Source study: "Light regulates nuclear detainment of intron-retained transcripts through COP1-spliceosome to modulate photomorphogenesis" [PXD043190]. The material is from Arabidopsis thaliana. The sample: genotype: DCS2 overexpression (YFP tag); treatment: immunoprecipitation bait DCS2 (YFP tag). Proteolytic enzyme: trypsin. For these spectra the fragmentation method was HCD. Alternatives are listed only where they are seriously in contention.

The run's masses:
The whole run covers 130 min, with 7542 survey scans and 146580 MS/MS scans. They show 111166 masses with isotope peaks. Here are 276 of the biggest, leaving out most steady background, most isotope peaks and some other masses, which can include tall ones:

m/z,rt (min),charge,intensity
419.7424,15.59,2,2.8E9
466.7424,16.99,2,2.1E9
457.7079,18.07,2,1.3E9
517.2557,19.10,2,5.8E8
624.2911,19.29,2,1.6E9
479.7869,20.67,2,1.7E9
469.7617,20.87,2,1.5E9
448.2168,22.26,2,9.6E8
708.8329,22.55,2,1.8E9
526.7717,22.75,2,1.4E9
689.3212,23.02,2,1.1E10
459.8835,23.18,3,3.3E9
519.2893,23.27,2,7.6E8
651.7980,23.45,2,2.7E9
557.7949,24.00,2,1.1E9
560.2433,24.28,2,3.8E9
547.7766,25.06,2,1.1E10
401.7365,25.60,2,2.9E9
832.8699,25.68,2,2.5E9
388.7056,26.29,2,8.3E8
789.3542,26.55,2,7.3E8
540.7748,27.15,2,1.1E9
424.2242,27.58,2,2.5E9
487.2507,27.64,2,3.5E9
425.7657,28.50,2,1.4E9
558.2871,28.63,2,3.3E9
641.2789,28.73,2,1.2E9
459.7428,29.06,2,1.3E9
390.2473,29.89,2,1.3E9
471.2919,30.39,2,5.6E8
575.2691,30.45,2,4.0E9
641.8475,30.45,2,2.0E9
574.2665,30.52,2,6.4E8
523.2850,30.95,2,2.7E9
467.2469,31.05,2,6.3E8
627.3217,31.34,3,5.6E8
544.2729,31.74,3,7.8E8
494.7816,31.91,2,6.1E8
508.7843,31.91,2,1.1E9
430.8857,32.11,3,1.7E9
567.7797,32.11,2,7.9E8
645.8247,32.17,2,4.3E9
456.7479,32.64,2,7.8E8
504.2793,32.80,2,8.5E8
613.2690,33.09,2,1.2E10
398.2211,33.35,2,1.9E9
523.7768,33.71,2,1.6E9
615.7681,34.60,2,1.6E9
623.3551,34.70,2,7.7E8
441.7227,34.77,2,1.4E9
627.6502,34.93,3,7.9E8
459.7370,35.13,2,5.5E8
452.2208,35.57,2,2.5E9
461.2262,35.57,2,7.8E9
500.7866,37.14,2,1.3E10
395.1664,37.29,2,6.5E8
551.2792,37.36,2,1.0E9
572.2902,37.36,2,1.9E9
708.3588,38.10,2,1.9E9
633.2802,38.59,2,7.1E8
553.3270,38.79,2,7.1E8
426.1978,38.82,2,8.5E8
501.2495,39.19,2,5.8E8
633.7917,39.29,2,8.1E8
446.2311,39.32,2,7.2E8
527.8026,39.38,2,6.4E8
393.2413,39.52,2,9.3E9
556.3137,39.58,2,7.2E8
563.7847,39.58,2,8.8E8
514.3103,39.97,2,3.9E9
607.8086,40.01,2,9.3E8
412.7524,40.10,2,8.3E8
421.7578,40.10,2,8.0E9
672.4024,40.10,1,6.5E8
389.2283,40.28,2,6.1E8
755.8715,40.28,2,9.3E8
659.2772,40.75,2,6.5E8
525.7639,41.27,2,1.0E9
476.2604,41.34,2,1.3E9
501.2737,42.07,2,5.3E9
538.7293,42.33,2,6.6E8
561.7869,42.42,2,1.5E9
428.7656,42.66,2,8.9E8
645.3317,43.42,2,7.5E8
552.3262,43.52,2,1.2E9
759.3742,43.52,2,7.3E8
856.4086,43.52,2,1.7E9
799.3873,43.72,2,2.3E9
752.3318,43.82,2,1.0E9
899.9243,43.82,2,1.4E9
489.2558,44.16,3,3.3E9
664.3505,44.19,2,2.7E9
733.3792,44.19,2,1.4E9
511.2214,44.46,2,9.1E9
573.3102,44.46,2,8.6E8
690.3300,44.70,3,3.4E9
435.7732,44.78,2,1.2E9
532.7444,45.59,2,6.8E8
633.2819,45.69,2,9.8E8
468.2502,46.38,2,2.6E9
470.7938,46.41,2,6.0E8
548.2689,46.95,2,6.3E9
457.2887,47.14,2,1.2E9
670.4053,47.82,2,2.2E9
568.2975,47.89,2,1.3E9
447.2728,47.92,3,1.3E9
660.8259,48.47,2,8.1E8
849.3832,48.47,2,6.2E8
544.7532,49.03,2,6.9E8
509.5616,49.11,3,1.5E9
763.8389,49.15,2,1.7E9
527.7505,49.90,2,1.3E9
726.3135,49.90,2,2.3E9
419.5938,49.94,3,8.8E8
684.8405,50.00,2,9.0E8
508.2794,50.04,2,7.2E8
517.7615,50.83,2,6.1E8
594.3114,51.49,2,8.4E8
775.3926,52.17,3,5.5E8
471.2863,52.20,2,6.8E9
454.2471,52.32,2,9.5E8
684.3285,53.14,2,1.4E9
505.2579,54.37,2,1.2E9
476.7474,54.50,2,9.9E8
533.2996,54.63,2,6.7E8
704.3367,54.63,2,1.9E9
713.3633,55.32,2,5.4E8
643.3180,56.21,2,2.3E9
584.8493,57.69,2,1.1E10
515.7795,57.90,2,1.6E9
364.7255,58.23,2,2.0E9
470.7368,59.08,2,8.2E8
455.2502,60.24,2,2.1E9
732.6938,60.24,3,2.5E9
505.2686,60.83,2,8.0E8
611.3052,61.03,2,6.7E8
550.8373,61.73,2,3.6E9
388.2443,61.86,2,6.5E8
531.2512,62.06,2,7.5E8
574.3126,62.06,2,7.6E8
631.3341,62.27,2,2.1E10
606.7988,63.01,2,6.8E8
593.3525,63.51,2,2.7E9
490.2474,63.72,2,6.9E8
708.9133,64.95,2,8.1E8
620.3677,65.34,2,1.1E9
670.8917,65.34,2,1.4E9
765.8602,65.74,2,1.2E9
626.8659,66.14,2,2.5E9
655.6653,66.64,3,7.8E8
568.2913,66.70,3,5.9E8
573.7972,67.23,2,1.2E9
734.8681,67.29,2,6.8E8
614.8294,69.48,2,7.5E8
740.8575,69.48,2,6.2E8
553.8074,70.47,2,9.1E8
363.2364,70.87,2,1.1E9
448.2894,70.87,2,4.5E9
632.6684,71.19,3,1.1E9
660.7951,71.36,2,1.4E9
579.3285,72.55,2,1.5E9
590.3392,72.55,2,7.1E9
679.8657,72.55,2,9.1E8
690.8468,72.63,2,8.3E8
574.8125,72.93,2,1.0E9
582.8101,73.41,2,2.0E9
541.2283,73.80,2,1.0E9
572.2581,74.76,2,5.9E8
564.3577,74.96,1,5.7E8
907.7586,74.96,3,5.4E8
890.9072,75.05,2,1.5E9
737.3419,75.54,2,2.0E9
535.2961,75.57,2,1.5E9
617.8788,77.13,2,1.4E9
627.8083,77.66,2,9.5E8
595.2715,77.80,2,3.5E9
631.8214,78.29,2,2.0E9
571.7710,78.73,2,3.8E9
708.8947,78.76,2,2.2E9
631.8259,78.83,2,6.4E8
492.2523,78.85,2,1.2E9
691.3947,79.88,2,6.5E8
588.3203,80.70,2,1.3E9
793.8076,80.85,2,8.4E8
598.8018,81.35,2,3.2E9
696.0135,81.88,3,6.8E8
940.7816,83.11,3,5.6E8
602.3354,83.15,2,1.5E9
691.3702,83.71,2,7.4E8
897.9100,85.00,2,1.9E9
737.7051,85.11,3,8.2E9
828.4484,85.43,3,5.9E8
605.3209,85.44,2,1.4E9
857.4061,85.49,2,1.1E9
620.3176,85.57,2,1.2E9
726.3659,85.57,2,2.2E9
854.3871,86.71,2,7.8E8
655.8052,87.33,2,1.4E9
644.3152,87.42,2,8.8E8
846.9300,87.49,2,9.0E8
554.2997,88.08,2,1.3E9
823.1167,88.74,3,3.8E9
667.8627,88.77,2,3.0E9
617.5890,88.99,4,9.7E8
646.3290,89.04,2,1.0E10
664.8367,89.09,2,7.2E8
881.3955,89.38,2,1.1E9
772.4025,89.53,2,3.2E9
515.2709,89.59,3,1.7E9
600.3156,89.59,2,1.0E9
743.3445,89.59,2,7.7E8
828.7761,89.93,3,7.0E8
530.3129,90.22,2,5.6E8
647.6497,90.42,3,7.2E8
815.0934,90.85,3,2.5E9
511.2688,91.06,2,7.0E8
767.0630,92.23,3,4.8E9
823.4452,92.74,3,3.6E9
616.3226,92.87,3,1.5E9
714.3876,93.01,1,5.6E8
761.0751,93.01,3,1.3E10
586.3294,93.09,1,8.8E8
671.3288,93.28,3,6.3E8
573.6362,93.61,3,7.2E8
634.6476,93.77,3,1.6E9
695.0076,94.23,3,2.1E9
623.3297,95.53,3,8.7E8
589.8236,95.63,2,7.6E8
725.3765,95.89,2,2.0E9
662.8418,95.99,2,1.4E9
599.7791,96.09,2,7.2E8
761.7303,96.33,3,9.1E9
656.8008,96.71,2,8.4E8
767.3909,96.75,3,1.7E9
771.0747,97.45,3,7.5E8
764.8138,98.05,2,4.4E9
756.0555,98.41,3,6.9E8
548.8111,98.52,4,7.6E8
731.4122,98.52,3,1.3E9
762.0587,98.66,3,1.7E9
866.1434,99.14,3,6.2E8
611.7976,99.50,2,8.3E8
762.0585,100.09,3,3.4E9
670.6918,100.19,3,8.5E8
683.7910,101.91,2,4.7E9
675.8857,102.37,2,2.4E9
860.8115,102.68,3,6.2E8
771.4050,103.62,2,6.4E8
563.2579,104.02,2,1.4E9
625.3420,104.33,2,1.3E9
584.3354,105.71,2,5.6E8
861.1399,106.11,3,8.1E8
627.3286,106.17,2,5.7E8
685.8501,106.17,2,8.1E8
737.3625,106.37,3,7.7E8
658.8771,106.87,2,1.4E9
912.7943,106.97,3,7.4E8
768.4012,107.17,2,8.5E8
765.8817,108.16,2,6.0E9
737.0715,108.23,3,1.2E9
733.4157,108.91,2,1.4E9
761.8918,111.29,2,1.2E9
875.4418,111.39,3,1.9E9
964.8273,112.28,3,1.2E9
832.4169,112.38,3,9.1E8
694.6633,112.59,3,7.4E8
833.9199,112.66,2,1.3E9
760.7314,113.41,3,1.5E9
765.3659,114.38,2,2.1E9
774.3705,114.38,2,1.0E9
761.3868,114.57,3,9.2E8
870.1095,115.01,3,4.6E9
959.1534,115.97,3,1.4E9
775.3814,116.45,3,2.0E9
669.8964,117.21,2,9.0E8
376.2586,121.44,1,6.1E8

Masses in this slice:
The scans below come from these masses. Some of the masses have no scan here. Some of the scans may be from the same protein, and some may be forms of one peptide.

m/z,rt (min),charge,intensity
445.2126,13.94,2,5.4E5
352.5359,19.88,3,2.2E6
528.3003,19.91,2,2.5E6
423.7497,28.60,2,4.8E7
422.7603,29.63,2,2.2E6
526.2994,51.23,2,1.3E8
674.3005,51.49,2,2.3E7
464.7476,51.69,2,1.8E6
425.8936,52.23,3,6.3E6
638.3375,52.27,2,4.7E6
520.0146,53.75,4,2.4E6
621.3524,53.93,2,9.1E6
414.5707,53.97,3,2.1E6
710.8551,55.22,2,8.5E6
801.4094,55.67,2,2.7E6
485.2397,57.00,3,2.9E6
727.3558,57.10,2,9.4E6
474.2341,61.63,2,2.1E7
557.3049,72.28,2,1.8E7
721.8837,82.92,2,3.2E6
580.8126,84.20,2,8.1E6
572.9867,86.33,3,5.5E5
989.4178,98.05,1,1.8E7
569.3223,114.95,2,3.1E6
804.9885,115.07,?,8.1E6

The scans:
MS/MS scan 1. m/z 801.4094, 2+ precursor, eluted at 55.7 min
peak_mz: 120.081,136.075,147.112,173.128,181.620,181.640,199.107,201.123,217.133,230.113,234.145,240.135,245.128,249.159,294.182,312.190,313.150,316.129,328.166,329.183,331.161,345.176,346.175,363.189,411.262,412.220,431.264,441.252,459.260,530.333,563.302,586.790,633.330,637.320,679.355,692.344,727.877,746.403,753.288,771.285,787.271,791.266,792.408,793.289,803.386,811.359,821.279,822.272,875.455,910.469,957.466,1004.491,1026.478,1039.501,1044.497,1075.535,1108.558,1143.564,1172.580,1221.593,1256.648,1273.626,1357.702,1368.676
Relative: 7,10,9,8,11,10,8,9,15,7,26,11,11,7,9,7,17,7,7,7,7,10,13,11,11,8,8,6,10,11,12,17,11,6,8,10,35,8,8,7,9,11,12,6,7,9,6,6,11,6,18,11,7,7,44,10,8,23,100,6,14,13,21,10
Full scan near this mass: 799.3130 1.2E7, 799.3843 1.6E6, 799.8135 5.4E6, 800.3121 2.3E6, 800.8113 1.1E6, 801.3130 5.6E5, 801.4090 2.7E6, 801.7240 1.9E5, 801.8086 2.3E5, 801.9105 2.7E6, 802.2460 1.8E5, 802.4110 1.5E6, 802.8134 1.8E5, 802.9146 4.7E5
Ranking:
  FPTLVSHQESLESK: almost certain, 99%
From: Large ribosomal subunit protein uL1z (RPL10AA, Q8VZB9) (or a close relative)
Assignments: {"120.08": "F immonium", "147.11": "y1", "173.13": "int SL-CO", "199.11": "int PT", "201.12": "int SL", "217.13": "a2", "234.15": "y2", "245.13": "b2", "294.18": "int PTL-H2O", "312.19": "int PTL", "328.17": "b3-H2O", "345.18": "y3-H2O", "346.18": "b3", "363.19": "y3", "411.26": "int PTLV", "431.26": "a4", "441.25": "b4-H2O", "459.26": "b4", "563.30": "y5", "679.36": "y12++", "692.34": "y6", "727.88": "y13++", "792.41": "parent-H2O++", "803.39": "y7-NH3", "910.47": "b8", "957.47": "y8", "1026.48": "y9-H2O", "1044.50": "y9", "1143.56": "y10", "1256.65": "y11", "1357.70": "y12", "1368.68": "b12"}

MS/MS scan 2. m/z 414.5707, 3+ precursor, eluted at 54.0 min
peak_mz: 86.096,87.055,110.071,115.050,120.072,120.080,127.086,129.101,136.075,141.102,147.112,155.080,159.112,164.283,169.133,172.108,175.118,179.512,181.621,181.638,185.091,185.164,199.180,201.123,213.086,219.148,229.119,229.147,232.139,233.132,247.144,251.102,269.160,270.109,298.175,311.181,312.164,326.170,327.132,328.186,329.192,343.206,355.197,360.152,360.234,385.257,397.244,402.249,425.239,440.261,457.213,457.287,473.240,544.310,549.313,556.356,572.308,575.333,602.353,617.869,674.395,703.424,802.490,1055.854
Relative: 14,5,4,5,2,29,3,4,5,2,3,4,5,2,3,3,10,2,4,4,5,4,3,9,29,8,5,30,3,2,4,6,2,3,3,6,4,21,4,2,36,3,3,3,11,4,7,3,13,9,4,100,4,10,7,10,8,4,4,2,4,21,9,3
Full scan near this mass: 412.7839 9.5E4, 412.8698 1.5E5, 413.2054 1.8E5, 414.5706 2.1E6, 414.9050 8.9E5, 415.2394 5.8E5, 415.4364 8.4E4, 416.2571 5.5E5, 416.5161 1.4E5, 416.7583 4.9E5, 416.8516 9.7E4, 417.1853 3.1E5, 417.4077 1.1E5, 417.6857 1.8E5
Ranking:
  GGPDIVFVPGRK: almost certain, 99%
From: L-ascorbate peroxidase 3 (APX3, Q42564)
Assignments: {"86.10": "L/I immonium", "87.06": "a2", "115.05": "b2", "120.08": "F immonium", "127.09": "int GP-CO", "129.10": "y1-H2O", "147.11": "y1", "155.08": "int GP", "172.11": "y3-NH3++", "185.09": "int PD-CO", "201.12": "int DI-CO", "213.09": "int PD", "219.15": "int VF-CO", "229.12": "int DI", "229.15": "y4++", "247.14": "int VF", "270.11": "int GPD", "311.18": "int PGR", "326.17": "int PDI", "327.13": "b4", "328.19": "int DIV", "343.21": "y3-NH3", "360.23": "y3", "425.24": "int PDIV", "440.26": "y4-NH3", "457.29": "y4", "556.36": "y5", "572.31": "int PDIVF", "703.42": "y6", "802.49": "y7"}

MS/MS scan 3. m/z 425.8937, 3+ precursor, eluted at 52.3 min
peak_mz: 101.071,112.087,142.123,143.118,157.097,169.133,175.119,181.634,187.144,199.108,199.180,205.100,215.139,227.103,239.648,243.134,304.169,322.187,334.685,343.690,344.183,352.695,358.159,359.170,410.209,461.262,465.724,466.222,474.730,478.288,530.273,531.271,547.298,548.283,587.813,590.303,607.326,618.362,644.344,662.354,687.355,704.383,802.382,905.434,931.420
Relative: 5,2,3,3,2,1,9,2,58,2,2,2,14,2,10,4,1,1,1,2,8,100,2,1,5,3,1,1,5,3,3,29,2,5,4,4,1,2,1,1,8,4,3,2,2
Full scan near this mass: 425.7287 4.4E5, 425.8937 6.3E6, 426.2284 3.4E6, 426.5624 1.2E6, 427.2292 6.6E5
Ranking:
  TLLEDPEFRR: almost certain, 99%
From: L-ascorbate peroxidase 3 (APX3, Q42564)
Assignments: {"112.09": "R-NH3 immonium", "175.12": "y1", "187.14": "a2", "199.11": "int PE-CO", "215.14": "b2", "227.10": "int PE", "239.65": "y3++", "243.13": "int LE", "304.17": "y4++", "343.69": "y5-H2O++", "344.18": "y5-NH3++", "352.70": "y5++", "358.16": "int LED", "410.21": "y6++", "461.26": "y3-NH3", "465.72": "y7-H2O++", "474.73": "y7++", "478.29": "y3", "530.27": "int PEFR", "531.27": "y8++", "587.81": "y9++", "590.30": "y4-NH3", "607.33": "y4", "687.36": "y5-NH3", "704.38": "y5", "802.38": "y6-NH3", "931.42": "y7-NH3"}

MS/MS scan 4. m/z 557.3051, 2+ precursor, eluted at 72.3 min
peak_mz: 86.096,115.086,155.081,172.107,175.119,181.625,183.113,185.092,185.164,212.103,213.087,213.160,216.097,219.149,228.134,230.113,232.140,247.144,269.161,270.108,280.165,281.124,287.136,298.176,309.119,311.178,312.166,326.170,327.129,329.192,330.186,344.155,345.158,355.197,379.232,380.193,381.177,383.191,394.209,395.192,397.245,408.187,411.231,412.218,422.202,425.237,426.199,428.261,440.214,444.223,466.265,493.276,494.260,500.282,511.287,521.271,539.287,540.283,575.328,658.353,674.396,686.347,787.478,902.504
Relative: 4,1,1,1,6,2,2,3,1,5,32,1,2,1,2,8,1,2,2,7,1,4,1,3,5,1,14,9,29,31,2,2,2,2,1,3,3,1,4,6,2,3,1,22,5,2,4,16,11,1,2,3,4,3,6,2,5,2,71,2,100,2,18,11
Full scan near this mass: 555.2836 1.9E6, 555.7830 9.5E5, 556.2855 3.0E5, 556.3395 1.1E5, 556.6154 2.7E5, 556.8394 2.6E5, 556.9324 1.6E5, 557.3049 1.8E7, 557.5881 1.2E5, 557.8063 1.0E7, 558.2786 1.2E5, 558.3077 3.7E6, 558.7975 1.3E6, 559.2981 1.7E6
Relative to scan 2, the neutral mass is about 128.09 Da lighter. Recurring here: that scan's b4. Moved by the same mass: that scan's y3 to 232.14 (y2 here), y4 to 329.19 (y3 here), y5 to 428.26 (y4 here), y6 to 575.33 (y5 here), y7 to 674.40 (y6 here).
Ranking:
  GGPDIVFVPGR: almost certain, 99%
From: L-ascorbate peroxidase 3 (APX3, Q42564)
Assignments: {"86.10": "L/I immonium", "155.08": "int GP", "175.12": "y1", "185.09": "int PD-CO", "185.16": "int IV-CO", "212.10": "b3", "213.09": "int PD", "213.16": "int IV", "219.15": "int VF-CO", "232.14": "y2", "247.14": "int VF", "270.11": "int GPD", "309.12": "b4-H2O", "312.17": "y3-NH3", "326.17": "int PDI", "327.13": "b4", "329.19": "y3", "383.19": "int GPDI", "411.23": "y4-NH3", "412.22": "a5", "422.20": "b5-H2O", "425.24": "int PDIV", "428.26": "y4", "440.21": "b5", "500.28": "y9++", "521.27": "b6-H2O", "575.33": "y5", "658.35": "a7", "674.40": "y6", "686.35": "b7", "787.48": "y7", "902.50": "y8"}

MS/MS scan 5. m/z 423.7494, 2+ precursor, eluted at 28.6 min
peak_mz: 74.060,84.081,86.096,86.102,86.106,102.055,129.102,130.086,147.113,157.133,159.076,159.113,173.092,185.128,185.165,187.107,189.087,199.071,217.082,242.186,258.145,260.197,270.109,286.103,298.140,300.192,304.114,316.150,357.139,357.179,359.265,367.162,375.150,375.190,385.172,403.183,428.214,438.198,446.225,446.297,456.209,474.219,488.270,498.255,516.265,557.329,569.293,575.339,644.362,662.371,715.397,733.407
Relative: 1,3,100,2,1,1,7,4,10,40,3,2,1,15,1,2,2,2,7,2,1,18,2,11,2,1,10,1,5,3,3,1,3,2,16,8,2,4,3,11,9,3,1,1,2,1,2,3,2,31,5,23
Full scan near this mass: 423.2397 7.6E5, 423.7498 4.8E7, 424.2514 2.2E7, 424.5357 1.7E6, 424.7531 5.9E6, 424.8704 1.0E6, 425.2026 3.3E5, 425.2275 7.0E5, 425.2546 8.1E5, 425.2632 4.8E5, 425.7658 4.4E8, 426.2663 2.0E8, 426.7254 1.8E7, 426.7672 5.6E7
Ranking:
  LASESVIK: almost certain, 99%
From: Large ribosomal subunit protein uL1z (RPL10AA, Q8VZB9) (or a close relative)
Assignments: {"84.08": "K-NH3 immonium", "86.10": "L/I immonium", "102.06": "E immonium", "129.10": "y1-H2O", "130.09": "y1-NH3", "147.11": "y1", "157.13": "a2", "159.08": "int AS", "159.11": "int SV-CO", "185.13": "b2", "187.11": "int SV", "189.09": "int SE-CO", "199.07": "int SE-H2O", "217.08": "int SE", "242.19": "y2-H2O", "260.20": "y2", "286.10": "int SES-H2O", "298.14": "int ESV-H2O", "300.19": "int SVI", "304.11": "int SES", "316.15": "int ESV", "359.27": "y3", "375.15": "int ASES", "403.18": "int SESV", "446.30": "y4", "557.33": "y5-H2O", "569.29": "b6-H2O", "575.34": "y5", "644.36": "y6-H2O", "662.37": "y6", "715.40": "y7-H2O", "733.41": "y7"}

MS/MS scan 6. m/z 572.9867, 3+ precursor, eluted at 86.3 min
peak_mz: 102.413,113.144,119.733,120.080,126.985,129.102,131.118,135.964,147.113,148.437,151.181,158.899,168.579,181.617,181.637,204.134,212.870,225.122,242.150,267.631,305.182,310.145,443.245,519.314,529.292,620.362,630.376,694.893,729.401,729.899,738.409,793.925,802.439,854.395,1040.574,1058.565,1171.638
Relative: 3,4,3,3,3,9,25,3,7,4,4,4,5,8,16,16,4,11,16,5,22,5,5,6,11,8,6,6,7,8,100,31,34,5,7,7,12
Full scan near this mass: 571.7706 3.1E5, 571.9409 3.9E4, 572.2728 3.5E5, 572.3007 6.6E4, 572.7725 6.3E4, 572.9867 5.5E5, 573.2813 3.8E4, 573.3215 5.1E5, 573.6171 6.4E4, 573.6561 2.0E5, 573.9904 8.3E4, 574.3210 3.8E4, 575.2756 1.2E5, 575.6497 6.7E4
Ranking:
  LQSEAVREAITTITGK: almost certain, 99%
From: Large ribosomal subunit protein uL1z (RPL10AA, Q8VZB9)
Assignments: {"129.10": "y1-H2O", "147.11": "y1", "204.13": "y2", "225.12": "b2-NH3", "242.15": "b2", "305.18": "y3", "519.31": "y5", "620.36": "y6", "630.38": "y12++", "694.89": "y13++", "729.40": "y14-H2O++", "729.90": "y14-NH3++", "738.41": "y14++", "793.93": "y15-NH3++", "802.44": "y15++"}

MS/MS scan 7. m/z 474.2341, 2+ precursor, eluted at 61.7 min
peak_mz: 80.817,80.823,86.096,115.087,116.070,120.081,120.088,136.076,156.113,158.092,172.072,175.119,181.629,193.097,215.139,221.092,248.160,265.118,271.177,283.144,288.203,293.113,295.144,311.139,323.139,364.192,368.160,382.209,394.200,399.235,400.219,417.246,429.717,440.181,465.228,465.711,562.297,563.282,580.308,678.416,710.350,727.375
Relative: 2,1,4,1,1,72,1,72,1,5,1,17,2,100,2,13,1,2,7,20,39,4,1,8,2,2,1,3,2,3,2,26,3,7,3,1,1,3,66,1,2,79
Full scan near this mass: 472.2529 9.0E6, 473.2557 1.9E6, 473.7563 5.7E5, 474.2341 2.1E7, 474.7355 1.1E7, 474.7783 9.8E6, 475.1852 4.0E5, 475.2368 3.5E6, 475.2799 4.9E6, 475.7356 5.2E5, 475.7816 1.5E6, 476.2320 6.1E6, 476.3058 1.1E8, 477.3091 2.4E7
Ranking:
  GYFYEIR: almost certain, 99%
From: L-ascorbate peroxidase 3 (APX3, Q42564)
Assignments: {"86.10": "L/I immonium", "120.08": "F immonium", "136.08": "Y immonium", "158.09": "y1-NH3", "175.12": "y1", "193.10": "a2", "221.09": "b2", "265.12": "int YE-CO", "271.18": "y2-NH3", "283.14": "int YF-CO", "288.20": "y2", "293.11": "int YE", "311.14": "int YF", "364.19": "y5++", "368.16": "b3", "399.24": "y3-H2O", "400.22": "y3-NH3", "417.25": "y3", "440.18": "int FYE", "465.23": "parent-H2O++", "562.30": "y4-H2O", "563.28": "y4-NH3", "580.31": "y4", "710.35": "y5-NH3", "727.38": "y5"}

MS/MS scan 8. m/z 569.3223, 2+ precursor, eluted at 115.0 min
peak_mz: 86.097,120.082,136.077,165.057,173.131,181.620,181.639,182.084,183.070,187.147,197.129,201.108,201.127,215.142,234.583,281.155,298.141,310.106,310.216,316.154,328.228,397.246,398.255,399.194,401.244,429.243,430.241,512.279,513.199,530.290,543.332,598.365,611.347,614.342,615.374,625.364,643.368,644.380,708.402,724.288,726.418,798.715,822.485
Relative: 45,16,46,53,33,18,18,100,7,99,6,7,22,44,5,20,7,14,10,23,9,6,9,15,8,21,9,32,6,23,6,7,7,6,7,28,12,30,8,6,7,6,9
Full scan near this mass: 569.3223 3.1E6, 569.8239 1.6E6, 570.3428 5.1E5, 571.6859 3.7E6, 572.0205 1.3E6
Ranking:
  TILSDLITVY: almost certain, 99%
From: DEAD-box ATP-dependent RNA helicase 3, chloroplastic (RH3, Q8L7S8)
Assignments: {"86.10": "L/I immonium", "136.08": "Y immonium", "173.13": "int LS-CO", "182.08": "y1", "187.15": "a2", "197.13": "b2-H2O", "201.13": "int LS", "215.14": "b2", "281.16": "y2", "310.22": "b3-H2O", "316.15": "int LSD", "328.23": "b3", "397.25": "b4-H2O", "429.24": "int ILSD", "512.28": "b5-H2O", "530.29": "b5", "625.36": "b6-H2O"}

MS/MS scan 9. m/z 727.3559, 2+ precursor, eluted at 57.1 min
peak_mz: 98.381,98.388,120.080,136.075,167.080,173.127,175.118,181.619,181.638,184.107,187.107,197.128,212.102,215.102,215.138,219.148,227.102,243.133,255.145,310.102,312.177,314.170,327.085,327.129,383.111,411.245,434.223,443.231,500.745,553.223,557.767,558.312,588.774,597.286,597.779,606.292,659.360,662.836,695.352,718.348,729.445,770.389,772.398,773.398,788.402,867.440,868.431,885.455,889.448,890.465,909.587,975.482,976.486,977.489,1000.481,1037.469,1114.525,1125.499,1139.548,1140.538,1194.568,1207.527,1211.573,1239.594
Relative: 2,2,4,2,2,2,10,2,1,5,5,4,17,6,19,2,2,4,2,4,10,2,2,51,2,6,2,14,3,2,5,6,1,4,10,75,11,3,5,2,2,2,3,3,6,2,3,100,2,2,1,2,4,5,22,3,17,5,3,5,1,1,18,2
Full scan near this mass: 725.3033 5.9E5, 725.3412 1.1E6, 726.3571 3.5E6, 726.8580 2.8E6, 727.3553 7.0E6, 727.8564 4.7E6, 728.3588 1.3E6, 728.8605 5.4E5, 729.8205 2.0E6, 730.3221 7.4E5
Ranking:
  ELPNDPETFVHR: almost certain, 99%
From: DEAD-box ATP-dependent RNA helicase 3, chloroplastic (RH3, Q8L7S8)
Assignments: {"120.08": "F immonium", "175.12": "y1", "184.11": "int PN-CO", "212.10": "int PN", "215.14": "a2", "227.10": "int PE", "243.13": "b2", "312.18": "y2", "327.13": "int PND", "411.25": "y3", "434.22": "y7-H2O++", "443.23": "y7++", "500.75": "y8++", "553.22": "int PNDPE", "557.77": "y9++", "558.31": "y4", "597.29": "y10-H2O++", "597.78": "y10-NH3++", "606.29": "y10++", "659.36": "y5", "662.84": "y11++", "718.35": "parent-H2O++", "770.39": "y6-H2O", "788.40": "y6", "867.44": "y7-H2O", "868.43": "y7-NH3", "885.46": "y7", "1000.48": "y8", "1114.53": "y9", "1125.50": "b10-NH3", "1211.57": "y10"}

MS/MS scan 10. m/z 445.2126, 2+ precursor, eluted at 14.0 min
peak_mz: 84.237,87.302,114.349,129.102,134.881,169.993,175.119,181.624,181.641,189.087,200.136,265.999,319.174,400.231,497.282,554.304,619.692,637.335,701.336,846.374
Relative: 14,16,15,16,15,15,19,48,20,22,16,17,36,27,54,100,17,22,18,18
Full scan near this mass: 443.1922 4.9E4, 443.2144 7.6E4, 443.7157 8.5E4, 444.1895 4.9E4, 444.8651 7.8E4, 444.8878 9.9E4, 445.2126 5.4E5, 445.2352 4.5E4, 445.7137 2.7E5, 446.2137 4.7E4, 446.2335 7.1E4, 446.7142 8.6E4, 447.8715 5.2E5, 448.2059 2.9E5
Ranking:
  STM(ox)GPPQR: almost certain, 99%
From: Large ribosomal subunit protein uL1z (RPL10AA, Q8VZB9) (or a close relative)
Assignments: {"175.12": "y1", "189.09": "b2", "400.23": "y3", "497.28": "y4", "554.30": "y5", "701.34": "y6"}

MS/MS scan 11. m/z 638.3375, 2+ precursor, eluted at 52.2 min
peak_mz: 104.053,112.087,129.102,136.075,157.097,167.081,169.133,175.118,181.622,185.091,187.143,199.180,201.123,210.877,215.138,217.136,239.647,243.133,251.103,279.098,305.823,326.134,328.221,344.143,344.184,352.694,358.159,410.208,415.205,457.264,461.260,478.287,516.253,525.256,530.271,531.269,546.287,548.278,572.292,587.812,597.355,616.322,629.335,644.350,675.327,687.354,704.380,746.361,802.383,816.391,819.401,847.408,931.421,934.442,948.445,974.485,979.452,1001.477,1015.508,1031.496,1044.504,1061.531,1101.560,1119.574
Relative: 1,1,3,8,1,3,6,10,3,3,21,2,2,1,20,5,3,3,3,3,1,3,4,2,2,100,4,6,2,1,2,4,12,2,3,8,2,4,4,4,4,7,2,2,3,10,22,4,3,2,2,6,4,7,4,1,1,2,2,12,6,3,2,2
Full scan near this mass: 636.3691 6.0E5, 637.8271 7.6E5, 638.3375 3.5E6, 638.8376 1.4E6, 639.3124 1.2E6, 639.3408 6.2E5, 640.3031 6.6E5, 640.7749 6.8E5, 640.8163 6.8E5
Same neutral mass as scan 3, in a different charge state and at about the same time. The peaks in common include scan 3's b2, y1, y3, y5, y5++, y6++, y8++ and y9++.
Ranking:
  TLLEDPEFRR: almost certain, 99%
From: L-ascorbate peroxidase 3 (APX3, Q42564)
Assignments: {"112.09": "R-NH3 immonium", "175.12": "y1", "187.14": "a2", "215.14": "b2", "243.13": "int LE", "328.22": "b3", "344.18": "y5-NH3++", "352.69": "y5++", "358.16": "int LED", "410.21": "y6++", "457.26": "b4", "461.26": "y3-NH3", "478.29": "y3", "530.27": "int PEFR", "531.27": "y8++", "572.29": "b5", "587.81": "y9++", "629.34": "parent-H2O++", "687.35": "y5-NH3", "704.38": "y5", "802.38": "y6-NH3", "819.40": "y6", "931.42": "y7-NH3", "948.45": "y7", "1044.50": "y8-NH3", "1061.53": "y8", "1101.56": "b9"}

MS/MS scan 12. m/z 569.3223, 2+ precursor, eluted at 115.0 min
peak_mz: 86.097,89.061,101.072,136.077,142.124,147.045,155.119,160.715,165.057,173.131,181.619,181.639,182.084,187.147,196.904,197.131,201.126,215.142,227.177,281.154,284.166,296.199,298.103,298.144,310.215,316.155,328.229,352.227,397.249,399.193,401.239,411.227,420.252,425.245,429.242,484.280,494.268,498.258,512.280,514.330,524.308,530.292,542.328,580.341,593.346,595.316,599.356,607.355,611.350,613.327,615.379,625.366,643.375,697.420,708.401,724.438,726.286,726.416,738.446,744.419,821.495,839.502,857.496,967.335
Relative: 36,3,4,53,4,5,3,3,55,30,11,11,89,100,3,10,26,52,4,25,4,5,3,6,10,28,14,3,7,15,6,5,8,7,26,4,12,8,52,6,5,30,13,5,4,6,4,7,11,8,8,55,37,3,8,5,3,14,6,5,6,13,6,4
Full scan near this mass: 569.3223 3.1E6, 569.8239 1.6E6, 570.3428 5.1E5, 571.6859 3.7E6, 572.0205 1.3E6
The same precursor as scan 8 and at about the same time. Shared peaks include scan 8's b2, b3, b5, y1 and y2.
Ranking:
  TILSDLITVY: almost certain, 99%
From: DEAD-box ATP-dependent RNA helicase 3, chloroplastic (RH3, Q8L7S8)
Assignments: {"86.10": "L/I immonium", "136.08": "Y immonium", "173.13": "int LS-CO", "182.08": "y1", "187.15": "a2", "197.13": "b2-H2O", "201.13": "int LS", "215.14": "b2", "227.18": "int IL", "281.15": "y2", "298.14": "int LSD-H2O", "310.22": "b3-H2O", "316.16": "int LSD", "328.23": "b3", "397.25": "b4-H2O", "429.24": "int ILSD", "512.28": "b5-H2O", "530.29": "b5", "615.38": "a6", "625.37": "b6-H2O", "643.38": "b6", "738.45": "b7-H2O", "839.50": "b8-H2O"}

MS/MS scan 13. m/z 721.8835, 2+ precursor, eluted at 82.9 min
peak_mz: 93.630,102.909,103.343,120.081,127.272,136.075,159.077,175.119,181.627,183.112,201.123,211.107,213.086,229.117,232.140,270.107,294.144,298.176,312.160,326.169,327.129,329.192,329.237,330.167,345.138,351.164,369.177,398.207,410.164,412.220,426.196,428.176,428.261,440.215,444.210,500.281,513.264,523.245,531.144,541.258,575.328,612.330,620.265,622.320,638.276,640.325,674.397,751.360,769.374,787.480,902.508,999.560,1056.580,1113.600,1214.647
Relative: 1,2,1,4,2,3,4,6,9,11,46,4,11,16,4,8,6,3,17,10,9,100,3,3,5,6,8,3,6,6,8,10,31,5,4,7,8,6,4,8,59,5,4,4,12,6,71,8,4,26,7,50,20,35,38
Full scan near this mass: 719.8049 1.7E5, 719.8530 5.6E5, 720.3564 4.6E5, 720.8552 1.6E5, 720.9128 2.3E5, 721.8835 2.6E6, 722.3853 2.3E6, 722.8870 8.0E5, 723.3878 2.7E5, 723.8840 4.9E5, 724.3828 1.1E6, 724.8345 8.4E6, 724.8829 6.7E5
Compared with scan 4, this peptide measures about 329.16 Da heavier. The peaks in common include scan 4's y2, y3, y4, y5, y6, y7, y8 and y9++. Moved by the same mass: scan 4's b3 to 541.26 (b6 here), b5 to 769.37 (b8 here).
Ranking:
  EVTGGPDIVFVPGR: almost certain, 99%
From: L-ascorbate peroxidase 3 (APX3, Q42564)
Assignments: {"120.08": "F immonium", "159.08": "int TG", "175.12": "y1", "201.12": "a2", "211.11": "b2-H2O", "213.09": "int PD", "229.12": "b2", "232.14": "y2", "270.11": "int GPD", "326.17": "int PDI", "327.13": "int GGPD", "329.19": "y3", "330.17": "b3", "369.18": "b4-H2O", "426.20": "b5-H2O", "428.26": "y4", "444.21": "b5", "500.28": "y9++", "513.26": "a6", "523.25": "b6-H2O", "541.26": "b6", "575.33": "y5", "638.28": "b7-H2O", "674.40": "y6", "751.36": "b8-H2O", "769.37": "b8", "787.48": "y7", "902.51": "y8", "999.56": "y9", "1056.58": "y10", "1113.60": "y11", "1214.65": "y12"}

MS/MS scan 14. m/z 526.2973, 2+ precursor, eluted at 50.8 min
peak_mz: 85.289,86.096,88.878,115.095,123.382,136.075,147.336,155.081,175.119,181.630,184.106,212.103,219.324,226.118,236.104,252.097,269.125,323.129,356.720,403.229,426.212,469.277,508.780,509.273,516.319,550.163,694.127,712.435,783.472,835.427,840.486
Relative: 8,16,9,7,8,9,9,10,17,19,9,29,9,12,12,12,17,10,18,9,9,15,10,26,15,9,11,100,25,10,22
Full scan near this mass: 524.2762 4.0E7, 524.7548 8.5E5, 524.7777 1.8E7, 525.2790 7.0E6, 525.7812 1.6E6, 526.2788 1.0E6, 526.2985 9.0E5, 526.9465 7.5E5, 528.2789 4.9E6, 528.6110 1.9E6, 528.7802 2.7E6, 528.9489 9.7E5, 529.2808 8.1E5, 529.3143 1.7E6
Ranking:
  NPGAPVLLDR: almost certain, 99%
From: Indole glucosinolate O-methyltransferase 2 (IGMT2, Q9LPU7) (or a close relative)
Assignments: {"86.10": "L/I immonium", "155.08": "int PG", "175.12": "y1", "184.11": "a2", "212.10": "b2", "226.12": "int PGA", "252.10": "b3-NH3", "269.13": "b3", "356.72": "y6++", "403.23": "y3", "469.28": "y9++", "516.32": "y4", "712.44": "y6", "783.47": "y7", "840.49": "y8"}

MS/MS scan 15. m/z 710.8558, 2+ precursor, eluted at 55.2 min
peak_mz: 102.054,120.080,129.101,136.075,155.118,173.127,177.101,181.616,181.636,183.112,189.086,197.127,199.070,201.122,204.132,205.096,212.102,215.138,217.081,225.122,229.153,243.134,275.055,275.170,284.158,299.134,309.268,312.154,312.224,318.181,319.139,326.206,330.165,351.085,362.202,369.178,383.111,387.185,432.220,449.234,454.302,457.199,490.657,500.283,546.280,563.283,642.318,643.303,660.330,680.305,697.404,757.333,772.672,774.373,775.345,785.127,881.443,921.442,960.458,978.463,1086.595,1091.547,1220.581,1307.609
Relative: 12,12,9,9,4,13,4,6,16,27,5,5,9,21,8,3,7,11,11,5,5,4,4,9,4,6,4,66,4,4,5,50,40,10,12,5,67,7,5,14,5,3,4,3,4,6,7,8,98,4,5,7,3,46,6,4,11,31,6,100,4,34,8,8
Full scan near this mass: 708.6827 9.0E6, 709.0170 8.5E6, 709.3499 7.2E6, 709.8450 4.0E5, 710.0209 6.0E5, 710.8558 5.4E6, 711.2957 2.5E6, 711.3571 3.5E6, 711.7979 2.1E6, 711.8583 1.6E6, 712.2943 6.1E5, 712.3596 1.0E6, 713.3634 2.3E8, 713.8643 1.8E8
Ranking:
  LSELGFNPNSSAGK: almost certain, 99%
From: L-ascorbate peroxidase 3 (APX3, Q42564)
Assignments: {"102.05": "E immonium", "120.08": "F immonium", "129.10": "y1-H2O", "173.13": "a2", "177.10": "int GF-CO", "183.11": "b2-H2O", "189.09": "int SE-CO", "199.07": "int SE-H2O", "201.12": "b2", "204.13": "y2", "205.10": "int GF", "212.10": "int NP", "215.14": "int EL-CO", "217.08": "int SE", "225.12": "int EL-H2O", "243.13": "int EL", "275.17": "y3", "299.13": "int PNS", "312.15": "b3-H2O", "318.18": "int LGF", "319.14": "int GFN", "330.17": "b3", "362.20": "y4", "387.19": "int SELG", "432.22": "int LGFN", "449.23": "y5", "457.20": "int PNSSA", "546.28": "y11++", "563.28": "y6", "642.32": "y7-H2O", "643.30": "y7-NH3", "660.33": "y7", "757.33": "y8-NH3", "774.37": "y8", "921.44": "y9", "960.46": "y10-H2O", "978.46": "y10", "1091.55": "y11", "1220.58": "y12", "1307.61": "y13"}

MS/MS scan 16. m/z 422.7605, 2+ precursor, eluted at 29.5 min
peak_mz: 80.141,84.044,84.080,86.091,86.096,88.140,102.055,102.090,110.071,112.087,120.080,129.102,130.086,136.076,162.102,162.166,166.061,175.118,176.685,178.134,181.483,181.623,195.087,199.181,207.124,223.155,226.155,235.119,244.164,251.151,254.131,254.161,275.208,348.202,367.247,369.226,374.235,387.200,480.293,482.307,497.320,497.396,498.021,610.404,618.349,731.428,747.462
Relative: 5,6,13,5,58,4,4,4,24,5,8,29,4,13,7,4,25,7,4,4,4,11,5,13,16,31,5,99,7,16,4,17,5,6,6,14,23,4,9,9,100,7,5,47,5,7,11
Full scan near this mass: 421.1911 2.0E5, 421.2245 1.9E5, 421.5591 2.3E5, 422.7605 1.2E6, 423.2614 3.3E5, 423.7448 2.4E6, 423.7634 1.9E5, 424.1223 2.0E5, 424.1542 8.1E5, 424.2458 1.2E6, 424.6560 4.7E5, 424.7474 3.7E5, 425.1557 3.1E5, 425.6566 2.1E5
Ranking:
  PHIPRPK: highly likely, 90%
From: Large ribosomal subunit protein uL1z (RPL10AA, Q8VZB9) (or a close relative)
Assignments: {"84.08": "K-NH3 immonium", "86.10": "L/I immonium", "110.07": "H immonium", "112.09": "R-NH3 immonium", "129.10": "y1-H2O", "130.09": "y1-NH3", "207.12": "a2", "223.16": "int HI-CO", "226.16": "y2-H2O", "235.12": "b2", "244.16": "y2", "251.15": "int HI", "254.16": "int PR", "348.20": "b3", "367.25": "int IPR", "374.24": "y6++", "480.29": "y4-NH3", "497.32": "y4", "610.40": "y5", "747.46": "y6"}

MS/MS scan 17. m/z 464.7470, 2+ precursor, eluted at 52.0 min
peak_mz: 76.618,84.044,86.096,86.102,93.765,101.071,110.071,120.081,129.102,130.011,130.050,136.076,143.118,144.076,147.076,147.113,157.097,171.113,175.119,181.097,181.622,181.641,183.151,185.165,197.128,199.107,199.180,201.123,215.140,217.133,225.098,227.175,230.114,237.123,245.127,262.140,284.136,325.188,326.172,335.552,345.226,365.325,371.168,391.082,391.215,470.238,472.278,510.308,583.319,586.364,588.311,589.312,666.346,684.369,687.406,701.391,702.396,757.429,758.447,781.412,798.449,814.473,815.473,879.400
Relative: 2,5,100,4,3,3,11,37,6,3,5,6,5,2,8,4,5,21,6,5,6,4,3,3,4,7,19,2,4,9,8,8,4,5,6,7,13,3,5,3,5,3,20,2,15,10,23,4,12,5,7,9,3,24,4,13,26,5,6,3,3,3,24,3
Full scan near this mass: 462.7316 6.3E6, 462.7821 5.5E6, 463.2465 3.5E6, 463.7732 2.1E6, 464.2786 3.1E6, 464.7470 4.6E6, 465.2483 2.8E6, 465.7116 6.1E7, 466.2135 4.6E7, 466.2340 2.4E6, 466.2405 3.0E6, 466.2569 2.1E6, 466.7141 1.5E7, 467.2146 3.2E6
Compared with scan 1, the neutral mass is about 673.32 Da lighter. Shared peaks include that scan's b2. Moved by the same mass: scan 1's y8 to 284.14 (y2 here), y9 to 371.17 (y3 here), y10 to 470.24 (y4 here), y11 to 583.32 (y5 here), y12 to 684.37 (y6 here).
Ranking:
  FPTLVSHQ: almost certain, 99%
From: Large ribosomal subunit protein uL1z (RPL10AA, Q8VZB9) (or a close relative)
Assignments: {"84.04": "Q-NH3 immonium", "86.10": "L/I immonium", "101.07": "Q immonium", "110.07": "H immonium", "120.08": "F immonium", "130.05": "y1-NH3", "147.08": "y1", "171.11": "int PT-CO", "181.10": "int PT-H2O", "197.13": "int TL-H2O", "199.11": "int PT", "215.14": "int TL", "217.13": "a2", "225.10": "int SH", "245.13": "b2", "284.14": "y2", "371.17": "y3", "391.22": "y7++", "470.24": "y4", "583.32": "y5", "666.35": "y6-H2O", "684.37": "y6", "781.41": "y7"}

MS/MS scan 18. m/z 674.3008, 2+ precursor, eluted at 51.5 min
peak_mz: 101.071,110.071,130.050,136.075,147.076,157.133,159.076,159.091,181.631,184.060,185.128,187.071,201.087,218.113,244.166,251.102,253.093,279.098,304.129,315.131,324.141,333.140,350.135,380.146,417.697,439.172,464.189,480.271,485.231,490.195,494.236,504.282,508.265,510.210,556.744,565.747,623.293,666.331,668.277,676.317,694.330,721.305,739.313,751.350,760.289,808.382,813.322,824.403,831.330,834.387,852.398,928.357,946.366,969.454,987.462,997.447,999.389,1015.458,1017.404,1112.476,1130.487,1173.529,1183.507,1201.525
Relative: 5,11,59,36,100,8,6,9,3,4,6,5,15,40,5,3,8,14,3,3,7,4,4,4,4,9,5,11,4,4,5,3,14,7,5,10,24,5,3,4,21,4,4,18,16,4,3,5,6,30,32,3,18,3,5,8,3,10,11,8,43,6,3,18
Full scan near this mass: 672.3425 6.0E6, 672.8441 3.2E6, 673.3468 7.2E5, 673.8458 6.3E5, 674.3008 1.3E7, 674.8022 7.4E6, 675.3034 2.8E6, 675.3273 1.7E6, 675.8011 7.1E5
Ranking:
  LAWHDAGTYDAQ: almost certain, 99%
From: L-ascorbate peroxidase 3 (APX3, Q42564)
Assignments: {"101.07": "Q immonium", "110.07": "H immonium", "130.05": "y1-NH3", "136.08": "Y immonium", "147.08": "y1", "157.13": "a2", "159.08": "int GT", "159.09": "W immonium", "185.13": "b2", "187.07": "int DA", "201.09": "y2-NH3", "218.11": "y2", "251.10": "int YD-CO", "253.09": "int HD", "279.10": "int YD", "315.13": "y3-H2O", "333.14": "y3", "350.14": "int YDA", "380.15": "int TYD", "417.70": "b8-H2O++", "439.17": "int WHD", "480.27": "a4", "508.27": "b4", "510.21": "int AWHD", "556.74": "b10-H2O++", "565.75": "b10++", "623.29": "b5", "666.33": "a6", "676.32": "b6-H2O", "694.33": "b6", "751.35": "b7", "824.40": "a8", "834.39": "b8-H2O", "852.40": "b8", "987.46": "a9", "997.45": "b9-H2O", "1015.46": "b9", "1112.48": "b10-H2O", "1130.49": "b10", "1173.53": "a11", "1183.51": "b11-H2O", "1201.53": "b11"}

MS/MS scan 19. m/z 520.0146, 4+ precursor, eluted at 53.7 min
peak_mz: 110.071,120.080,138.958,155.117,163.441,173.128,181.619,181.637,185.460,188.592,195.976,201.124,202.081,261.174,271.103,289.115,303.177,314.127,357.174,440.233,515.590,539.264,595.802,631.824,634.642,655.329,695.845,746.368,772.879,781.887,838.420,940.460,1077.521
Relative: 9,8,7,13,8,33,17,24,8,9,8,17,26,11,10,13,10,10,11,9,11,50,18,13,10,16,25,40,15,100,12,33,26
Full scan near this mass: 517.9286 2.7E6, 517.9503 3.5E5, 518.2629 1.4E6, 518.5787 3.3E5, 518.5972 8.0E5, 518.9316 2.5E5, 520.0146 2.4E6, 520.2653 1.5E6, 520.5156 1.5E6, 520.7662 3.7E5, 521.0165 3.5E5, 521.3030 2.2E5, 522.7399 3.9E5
Ranking:
  LSNSIATEALHGDISQHQR: almost certain, 99%
From: DEAD-box ATP-dependent RNA helicase 3, chloroplastic (RH3, Q8L7S8)
Assignments: {"110.07": "H immonium", "173.13": "a2", "201.12": "b2", "202.08": "int SN", "271.10": "int SNS-H2O", "289.12": "int SNS", "303.18": "y2", "440.23": "y3", "539.26": "y9++", "595.80": "y10++", "655.33": "y5", "695.85": "y12++", "746.37": "y13++", "772.88": "y14-H2O++", "781.89": "y14++", "838.42": "y15++", "940.46": "y8", "1077.52": "y9"}

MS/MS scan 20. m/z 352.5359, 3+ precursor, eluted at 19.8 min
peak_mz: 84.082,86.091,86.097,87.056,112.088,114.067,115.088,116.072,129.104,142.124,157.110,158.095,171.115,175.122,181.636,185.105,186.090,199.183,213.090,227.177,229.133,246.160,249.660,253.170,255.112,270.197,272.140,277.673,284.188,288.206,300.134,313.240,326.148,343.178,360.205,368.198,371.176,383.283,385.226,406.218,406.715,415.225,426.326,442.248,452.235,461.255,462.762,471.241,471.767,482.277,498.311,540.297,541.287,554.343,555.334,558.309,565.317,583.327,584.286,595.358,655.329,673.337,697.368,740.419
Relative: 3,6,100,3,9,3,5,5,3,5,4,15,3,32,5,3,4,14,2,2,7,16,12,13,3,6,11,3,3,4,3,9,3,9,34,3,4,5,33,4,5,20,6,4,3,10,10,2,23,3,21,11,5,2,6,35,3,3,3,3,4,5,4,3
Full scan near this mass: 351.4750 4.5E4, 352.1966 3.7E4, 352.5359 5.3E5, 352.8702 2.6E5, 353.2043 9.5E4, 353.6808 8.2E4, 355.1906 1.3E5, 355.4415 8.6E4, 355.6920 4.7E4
Ranking:
  LIRDPTNAR: almost certain, 99%
From: DEAD-box ATP-dependent RNA helicase 3, chloroplastic (RH3, Q8L7S8)
Assignments: {"86.10": "L/I immonium", "87.06": "N immonium", "112.09": "R-NH3 immonium", "157.11": "y1-H2O", "158.10": "y1-NH3", "175.12": "y1", "186.09": "int NA", "199.18": "a2", "213.09": "int DP", "227.18": "b2", "229.13": "y2-NH3", "246.16": "y2", "249.66": "b4++", "270.20": "int IR", "272.14": "int RD", "343.18": "y3-NH3", "360.21": "y3", "383.28": "b3", "385.23": "int IRD", "406.22": "y7-H2O++", "406.72": "y7-NH3++", "415.23": "y7++", "461.26": "y4", "462.76": "y8-H2O++", "471.77": "y8++", "482.28": "int IRDP", "498.31": "b4", "540.30": "y5-H2O", "541.29": "y5-NH3", "558.31": "y5", "655.33": "y6-H2O", "673.34": "y6"}

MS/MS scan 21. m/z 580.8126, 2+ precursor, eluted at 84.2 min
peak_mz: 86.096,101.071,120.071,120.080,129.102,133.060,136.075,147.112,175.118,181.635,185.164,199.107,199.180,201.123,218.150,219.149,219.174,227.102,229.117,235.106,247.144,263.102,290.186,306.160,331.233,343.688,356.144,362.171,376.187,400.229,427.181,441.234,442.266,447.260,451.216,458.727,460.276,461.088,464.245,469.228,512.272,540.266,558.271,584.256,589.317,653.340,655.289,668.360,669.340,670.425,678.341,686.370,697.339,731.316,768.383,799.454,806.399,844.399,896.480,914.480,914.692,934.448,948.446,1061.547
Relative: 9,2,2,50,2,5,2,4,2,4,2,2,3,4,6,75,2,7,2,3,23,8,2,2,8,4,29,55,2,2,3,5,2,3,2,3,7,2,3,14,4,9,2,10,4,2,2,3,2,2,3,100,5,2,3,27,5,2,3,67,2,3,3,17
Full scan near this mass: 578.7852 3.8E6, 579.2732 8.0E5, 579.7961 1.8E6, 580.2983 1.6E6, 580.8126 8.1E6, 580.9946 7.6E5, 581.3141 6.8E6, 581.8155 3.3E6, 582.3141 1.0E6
Ranking:
  VFDLPEEIAK: almost certain, 99%
From: DEAD-box ATP-dependent RNA helicase 3, chloroplastic (RH3, Q8L7S8)
Assignments: {"86.10": "L/I immonium", "120.08": "F immonium", "129.10": "y1-H2O", "147.11": "y1", "199.11": "int PE-CO", "201.12": "y2-NH3", "218.15": "y2", "219.15": "a2", "227.10": "int PE", "229.12": "int DL", "235.11": "int FD-CO", "247.14": "b2", "263.10": "int FD", "331.23": "y3", "343.69": "y6++", "356.14": "int PEE", "362.17": "b3", "376.19": "int FDL", "400.23": "y7++", "442.27": "y4-H2O", "460.28": "y4", "469.23": "int LPEE", "540.27": "int PEEIA", "589.32": "y5", "668.36": "y6-H2O", "669.34": "y6-NH3", "686.37": "y6", "799.45": "y7", "914.48": "y8", "1061.55": "y9"}

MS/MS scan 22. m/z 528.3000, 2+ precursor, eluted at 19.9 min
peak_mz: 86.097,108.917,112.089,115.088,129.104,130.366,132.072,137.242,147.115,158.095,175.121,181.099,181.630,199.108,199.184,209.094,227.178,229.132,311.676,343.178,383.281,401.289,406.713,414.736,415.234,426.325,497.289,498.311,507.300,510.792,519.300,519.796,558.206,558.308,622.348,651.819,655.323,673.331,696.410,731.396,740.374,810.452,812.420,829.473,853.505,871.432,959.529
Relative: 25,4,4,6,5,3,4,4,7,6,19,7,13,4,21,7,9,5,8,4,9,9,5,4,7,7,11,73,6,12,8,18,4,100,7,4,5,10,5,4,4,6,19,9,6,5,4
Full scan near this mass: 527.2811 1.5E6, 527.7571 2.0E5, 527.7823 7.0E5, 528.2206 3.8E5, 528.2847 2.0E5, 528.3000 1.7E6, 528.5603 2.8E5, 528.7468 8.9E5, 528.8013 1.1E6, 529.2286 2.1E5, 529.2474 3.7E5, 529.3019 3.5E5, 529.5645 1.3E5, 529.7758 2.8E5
The same neutral mass as scan 20, at another charge and at about the same time. Shared peaks include that scan's b2, b3, b4, y1, y5 and y6.
Ranking:
  LIRDPTNAR: almost certain, 99%
From: DEAD-box ATP-dependent RNA helicase 3, chloroplastic (RH3, Q8L7S8)
Assignments: {"86.10": "L/I immonium", "112.09": "R-NH3 immonium", "158.10": "y1-NH3", "175.12": "y1", "181.10": "int PT-H2O", "199.11": "int PT", "199.18": "a2", "227.18": "b2", "229.13": "y2-NH3", "343.18": "y3-NH3", "383.28": "b3", "406.71": "y7-NH3++", "498.31": "b4", "519.30": "parent-H2O++", "519.80": "parent-NH3++", "558.31": "y5", "655.32": "y6-H2O", "673.33": "y6", "696.41": "b6", "810.45": "b7", "812.42": "y7-NH3"}

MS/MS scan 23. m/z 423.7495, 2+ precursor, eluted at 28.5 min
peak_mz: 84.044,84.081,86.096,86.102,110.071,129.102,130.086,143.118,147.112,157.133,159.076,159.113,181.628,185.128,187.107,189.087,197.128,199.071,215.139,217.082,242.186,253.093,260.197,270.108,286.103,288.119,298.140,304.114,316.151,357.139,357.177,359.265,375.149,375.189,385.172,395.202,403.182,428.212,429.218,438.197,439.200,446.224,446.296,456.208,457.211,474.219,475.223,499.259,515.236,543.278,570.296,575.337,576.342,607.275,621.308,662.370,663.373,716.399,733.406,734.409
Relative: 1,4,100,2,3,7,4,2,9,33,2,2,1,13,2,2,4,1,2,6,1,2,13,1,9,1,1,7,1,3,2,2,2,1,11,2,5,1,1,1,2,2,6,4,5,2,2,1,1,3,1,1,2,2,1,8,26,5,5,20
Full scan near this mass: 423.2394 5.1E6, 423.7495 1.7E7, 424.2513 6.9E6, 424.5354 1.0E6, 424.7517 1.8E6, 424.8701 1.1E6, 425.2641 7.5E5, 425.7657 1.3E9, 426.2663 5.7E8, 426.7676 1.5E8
Same precursor as scan 5 and at about the same time. Recurring here: that scan's b2, y1, y2, y3, y4, y5, y6 and y7.
Ranking:
  LASESVIK: almost certain, 99%
From: Large ribosomal subunit protein uL1z (RPL10AA, Q8VZB9) (or a close relative)
Assignments: {"84.04": "E-H2O immonium", "84.08": "K-NH3 immonium", "86.10": "L/I immonium", "129.10": "y1-H2O", "130.09": "y1-NH3", "147.11": "y1", "157.13": "a2", "159.08": "int AS", "159.11": "int SV-CO", "185.13": "b2", "187.11": "int SV", "189.09": "int SE-CO", "199.07": "int SE-H2O", "215.14": "y4-NH3++", "217.08": "int SE", "242.19": "y2-H2O", "260.20": "y2", "270.11": "int ASE-H2O", "286.10": "int SES-H2O", "288.12": "int ASE", "298.14": "int ESV-H2O", "304.11": "int SES", "316.15": "int ESV", "359.27": "y3", "375.15": "int ASES", "403.18": "int SESV", "446.30": "y4", "575.34": "y5", "662.37": "y6", "733.41": "y7"}

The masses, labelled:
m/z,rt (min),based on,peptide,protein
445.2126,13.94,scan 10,STM(ox)GPPQR,RPL10AA (or a close relative)
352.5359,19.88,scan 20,LIRDPTNAR,RH3
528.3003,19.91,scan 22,LIRDPTNAR,RH3
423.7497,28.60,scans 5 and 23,LASESVIK,RPL10AA (or a close relative)
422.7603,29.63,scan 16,PHIPRPK,RPL10AA (or a close relative)
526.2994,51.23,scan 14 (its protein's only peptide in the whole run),NPGAPVLLDR,IGMT2 (or a close relative) (rests on one peptide)
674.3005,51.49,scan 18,LAWHDAGTYDAQ,APX3
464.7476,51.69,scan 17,FPTLVSHQ,RPL10AA (or a close relative)
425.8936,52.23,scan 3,TLLEDPEFRR,APX3
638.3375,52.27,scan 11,TLLEDPEFRR,APX3
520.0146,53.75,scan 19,LSNSIATEALHGDISQHQR,RH3
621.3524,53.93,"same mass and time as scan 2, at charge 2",GGPDIVFVPGRK,APX3
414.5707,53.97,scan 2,GGPDIVFVPGRK,APX3
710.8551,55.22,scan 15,LSELGFNPNSSAGK,APX3
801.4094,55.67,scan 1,FPTLVSHQESLESK,RPL10AA (or a close relative)
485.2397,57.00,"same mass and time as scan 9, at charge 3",ELPNDPETFVHR,RH3
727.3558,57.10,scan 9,ELPNDPETFVHR,RH3
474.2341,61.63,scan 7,GYFYEIR,APX3
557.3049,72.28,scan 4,GGPDIVFVPGR,APX3
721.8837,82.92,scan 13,EVTGGPDIVFVPGR,APX3
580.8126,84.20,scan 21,VFDLPEEIAK,RH3
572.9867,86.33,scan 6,LQSEAVREAITTITGK,RPL10AA
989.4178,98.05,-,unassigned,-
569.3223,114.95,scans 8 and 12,TILSDLITVY,RH3
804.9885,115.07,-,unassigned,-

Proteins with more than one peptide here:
- Scans 1, 5, 6, 10, 16, 17 and 23: 6 peptides of Large ribosomal subunit protein uL1z (RPL10AA, Q8VZB9). These scans cover residues 4-19, 55-61, 110-117, 133-146 and 207-214 of its 216 residues. 5 of the peptides could also come from a close relative.
- Scans 2, 3, 4, 7, 11, 13, 15 and 18: 7 peptides of L-ascorbate peroxidase 3 (APX3, Q42564). These scans cover residues 37-48, 104-118, 207-216, 239-252 and 277-283 of its 287 residues.
- Scans 8, 9, 12, 19, 20, 21 and 22: 5 peptides of DEAD-box ATP-dependent RNA helicase 3, chloroplastic (RH3, Q8L7S8). These scans cover residues 339-348, 371-389, 426-437, 554-562 and 600-609 of its 748 residues.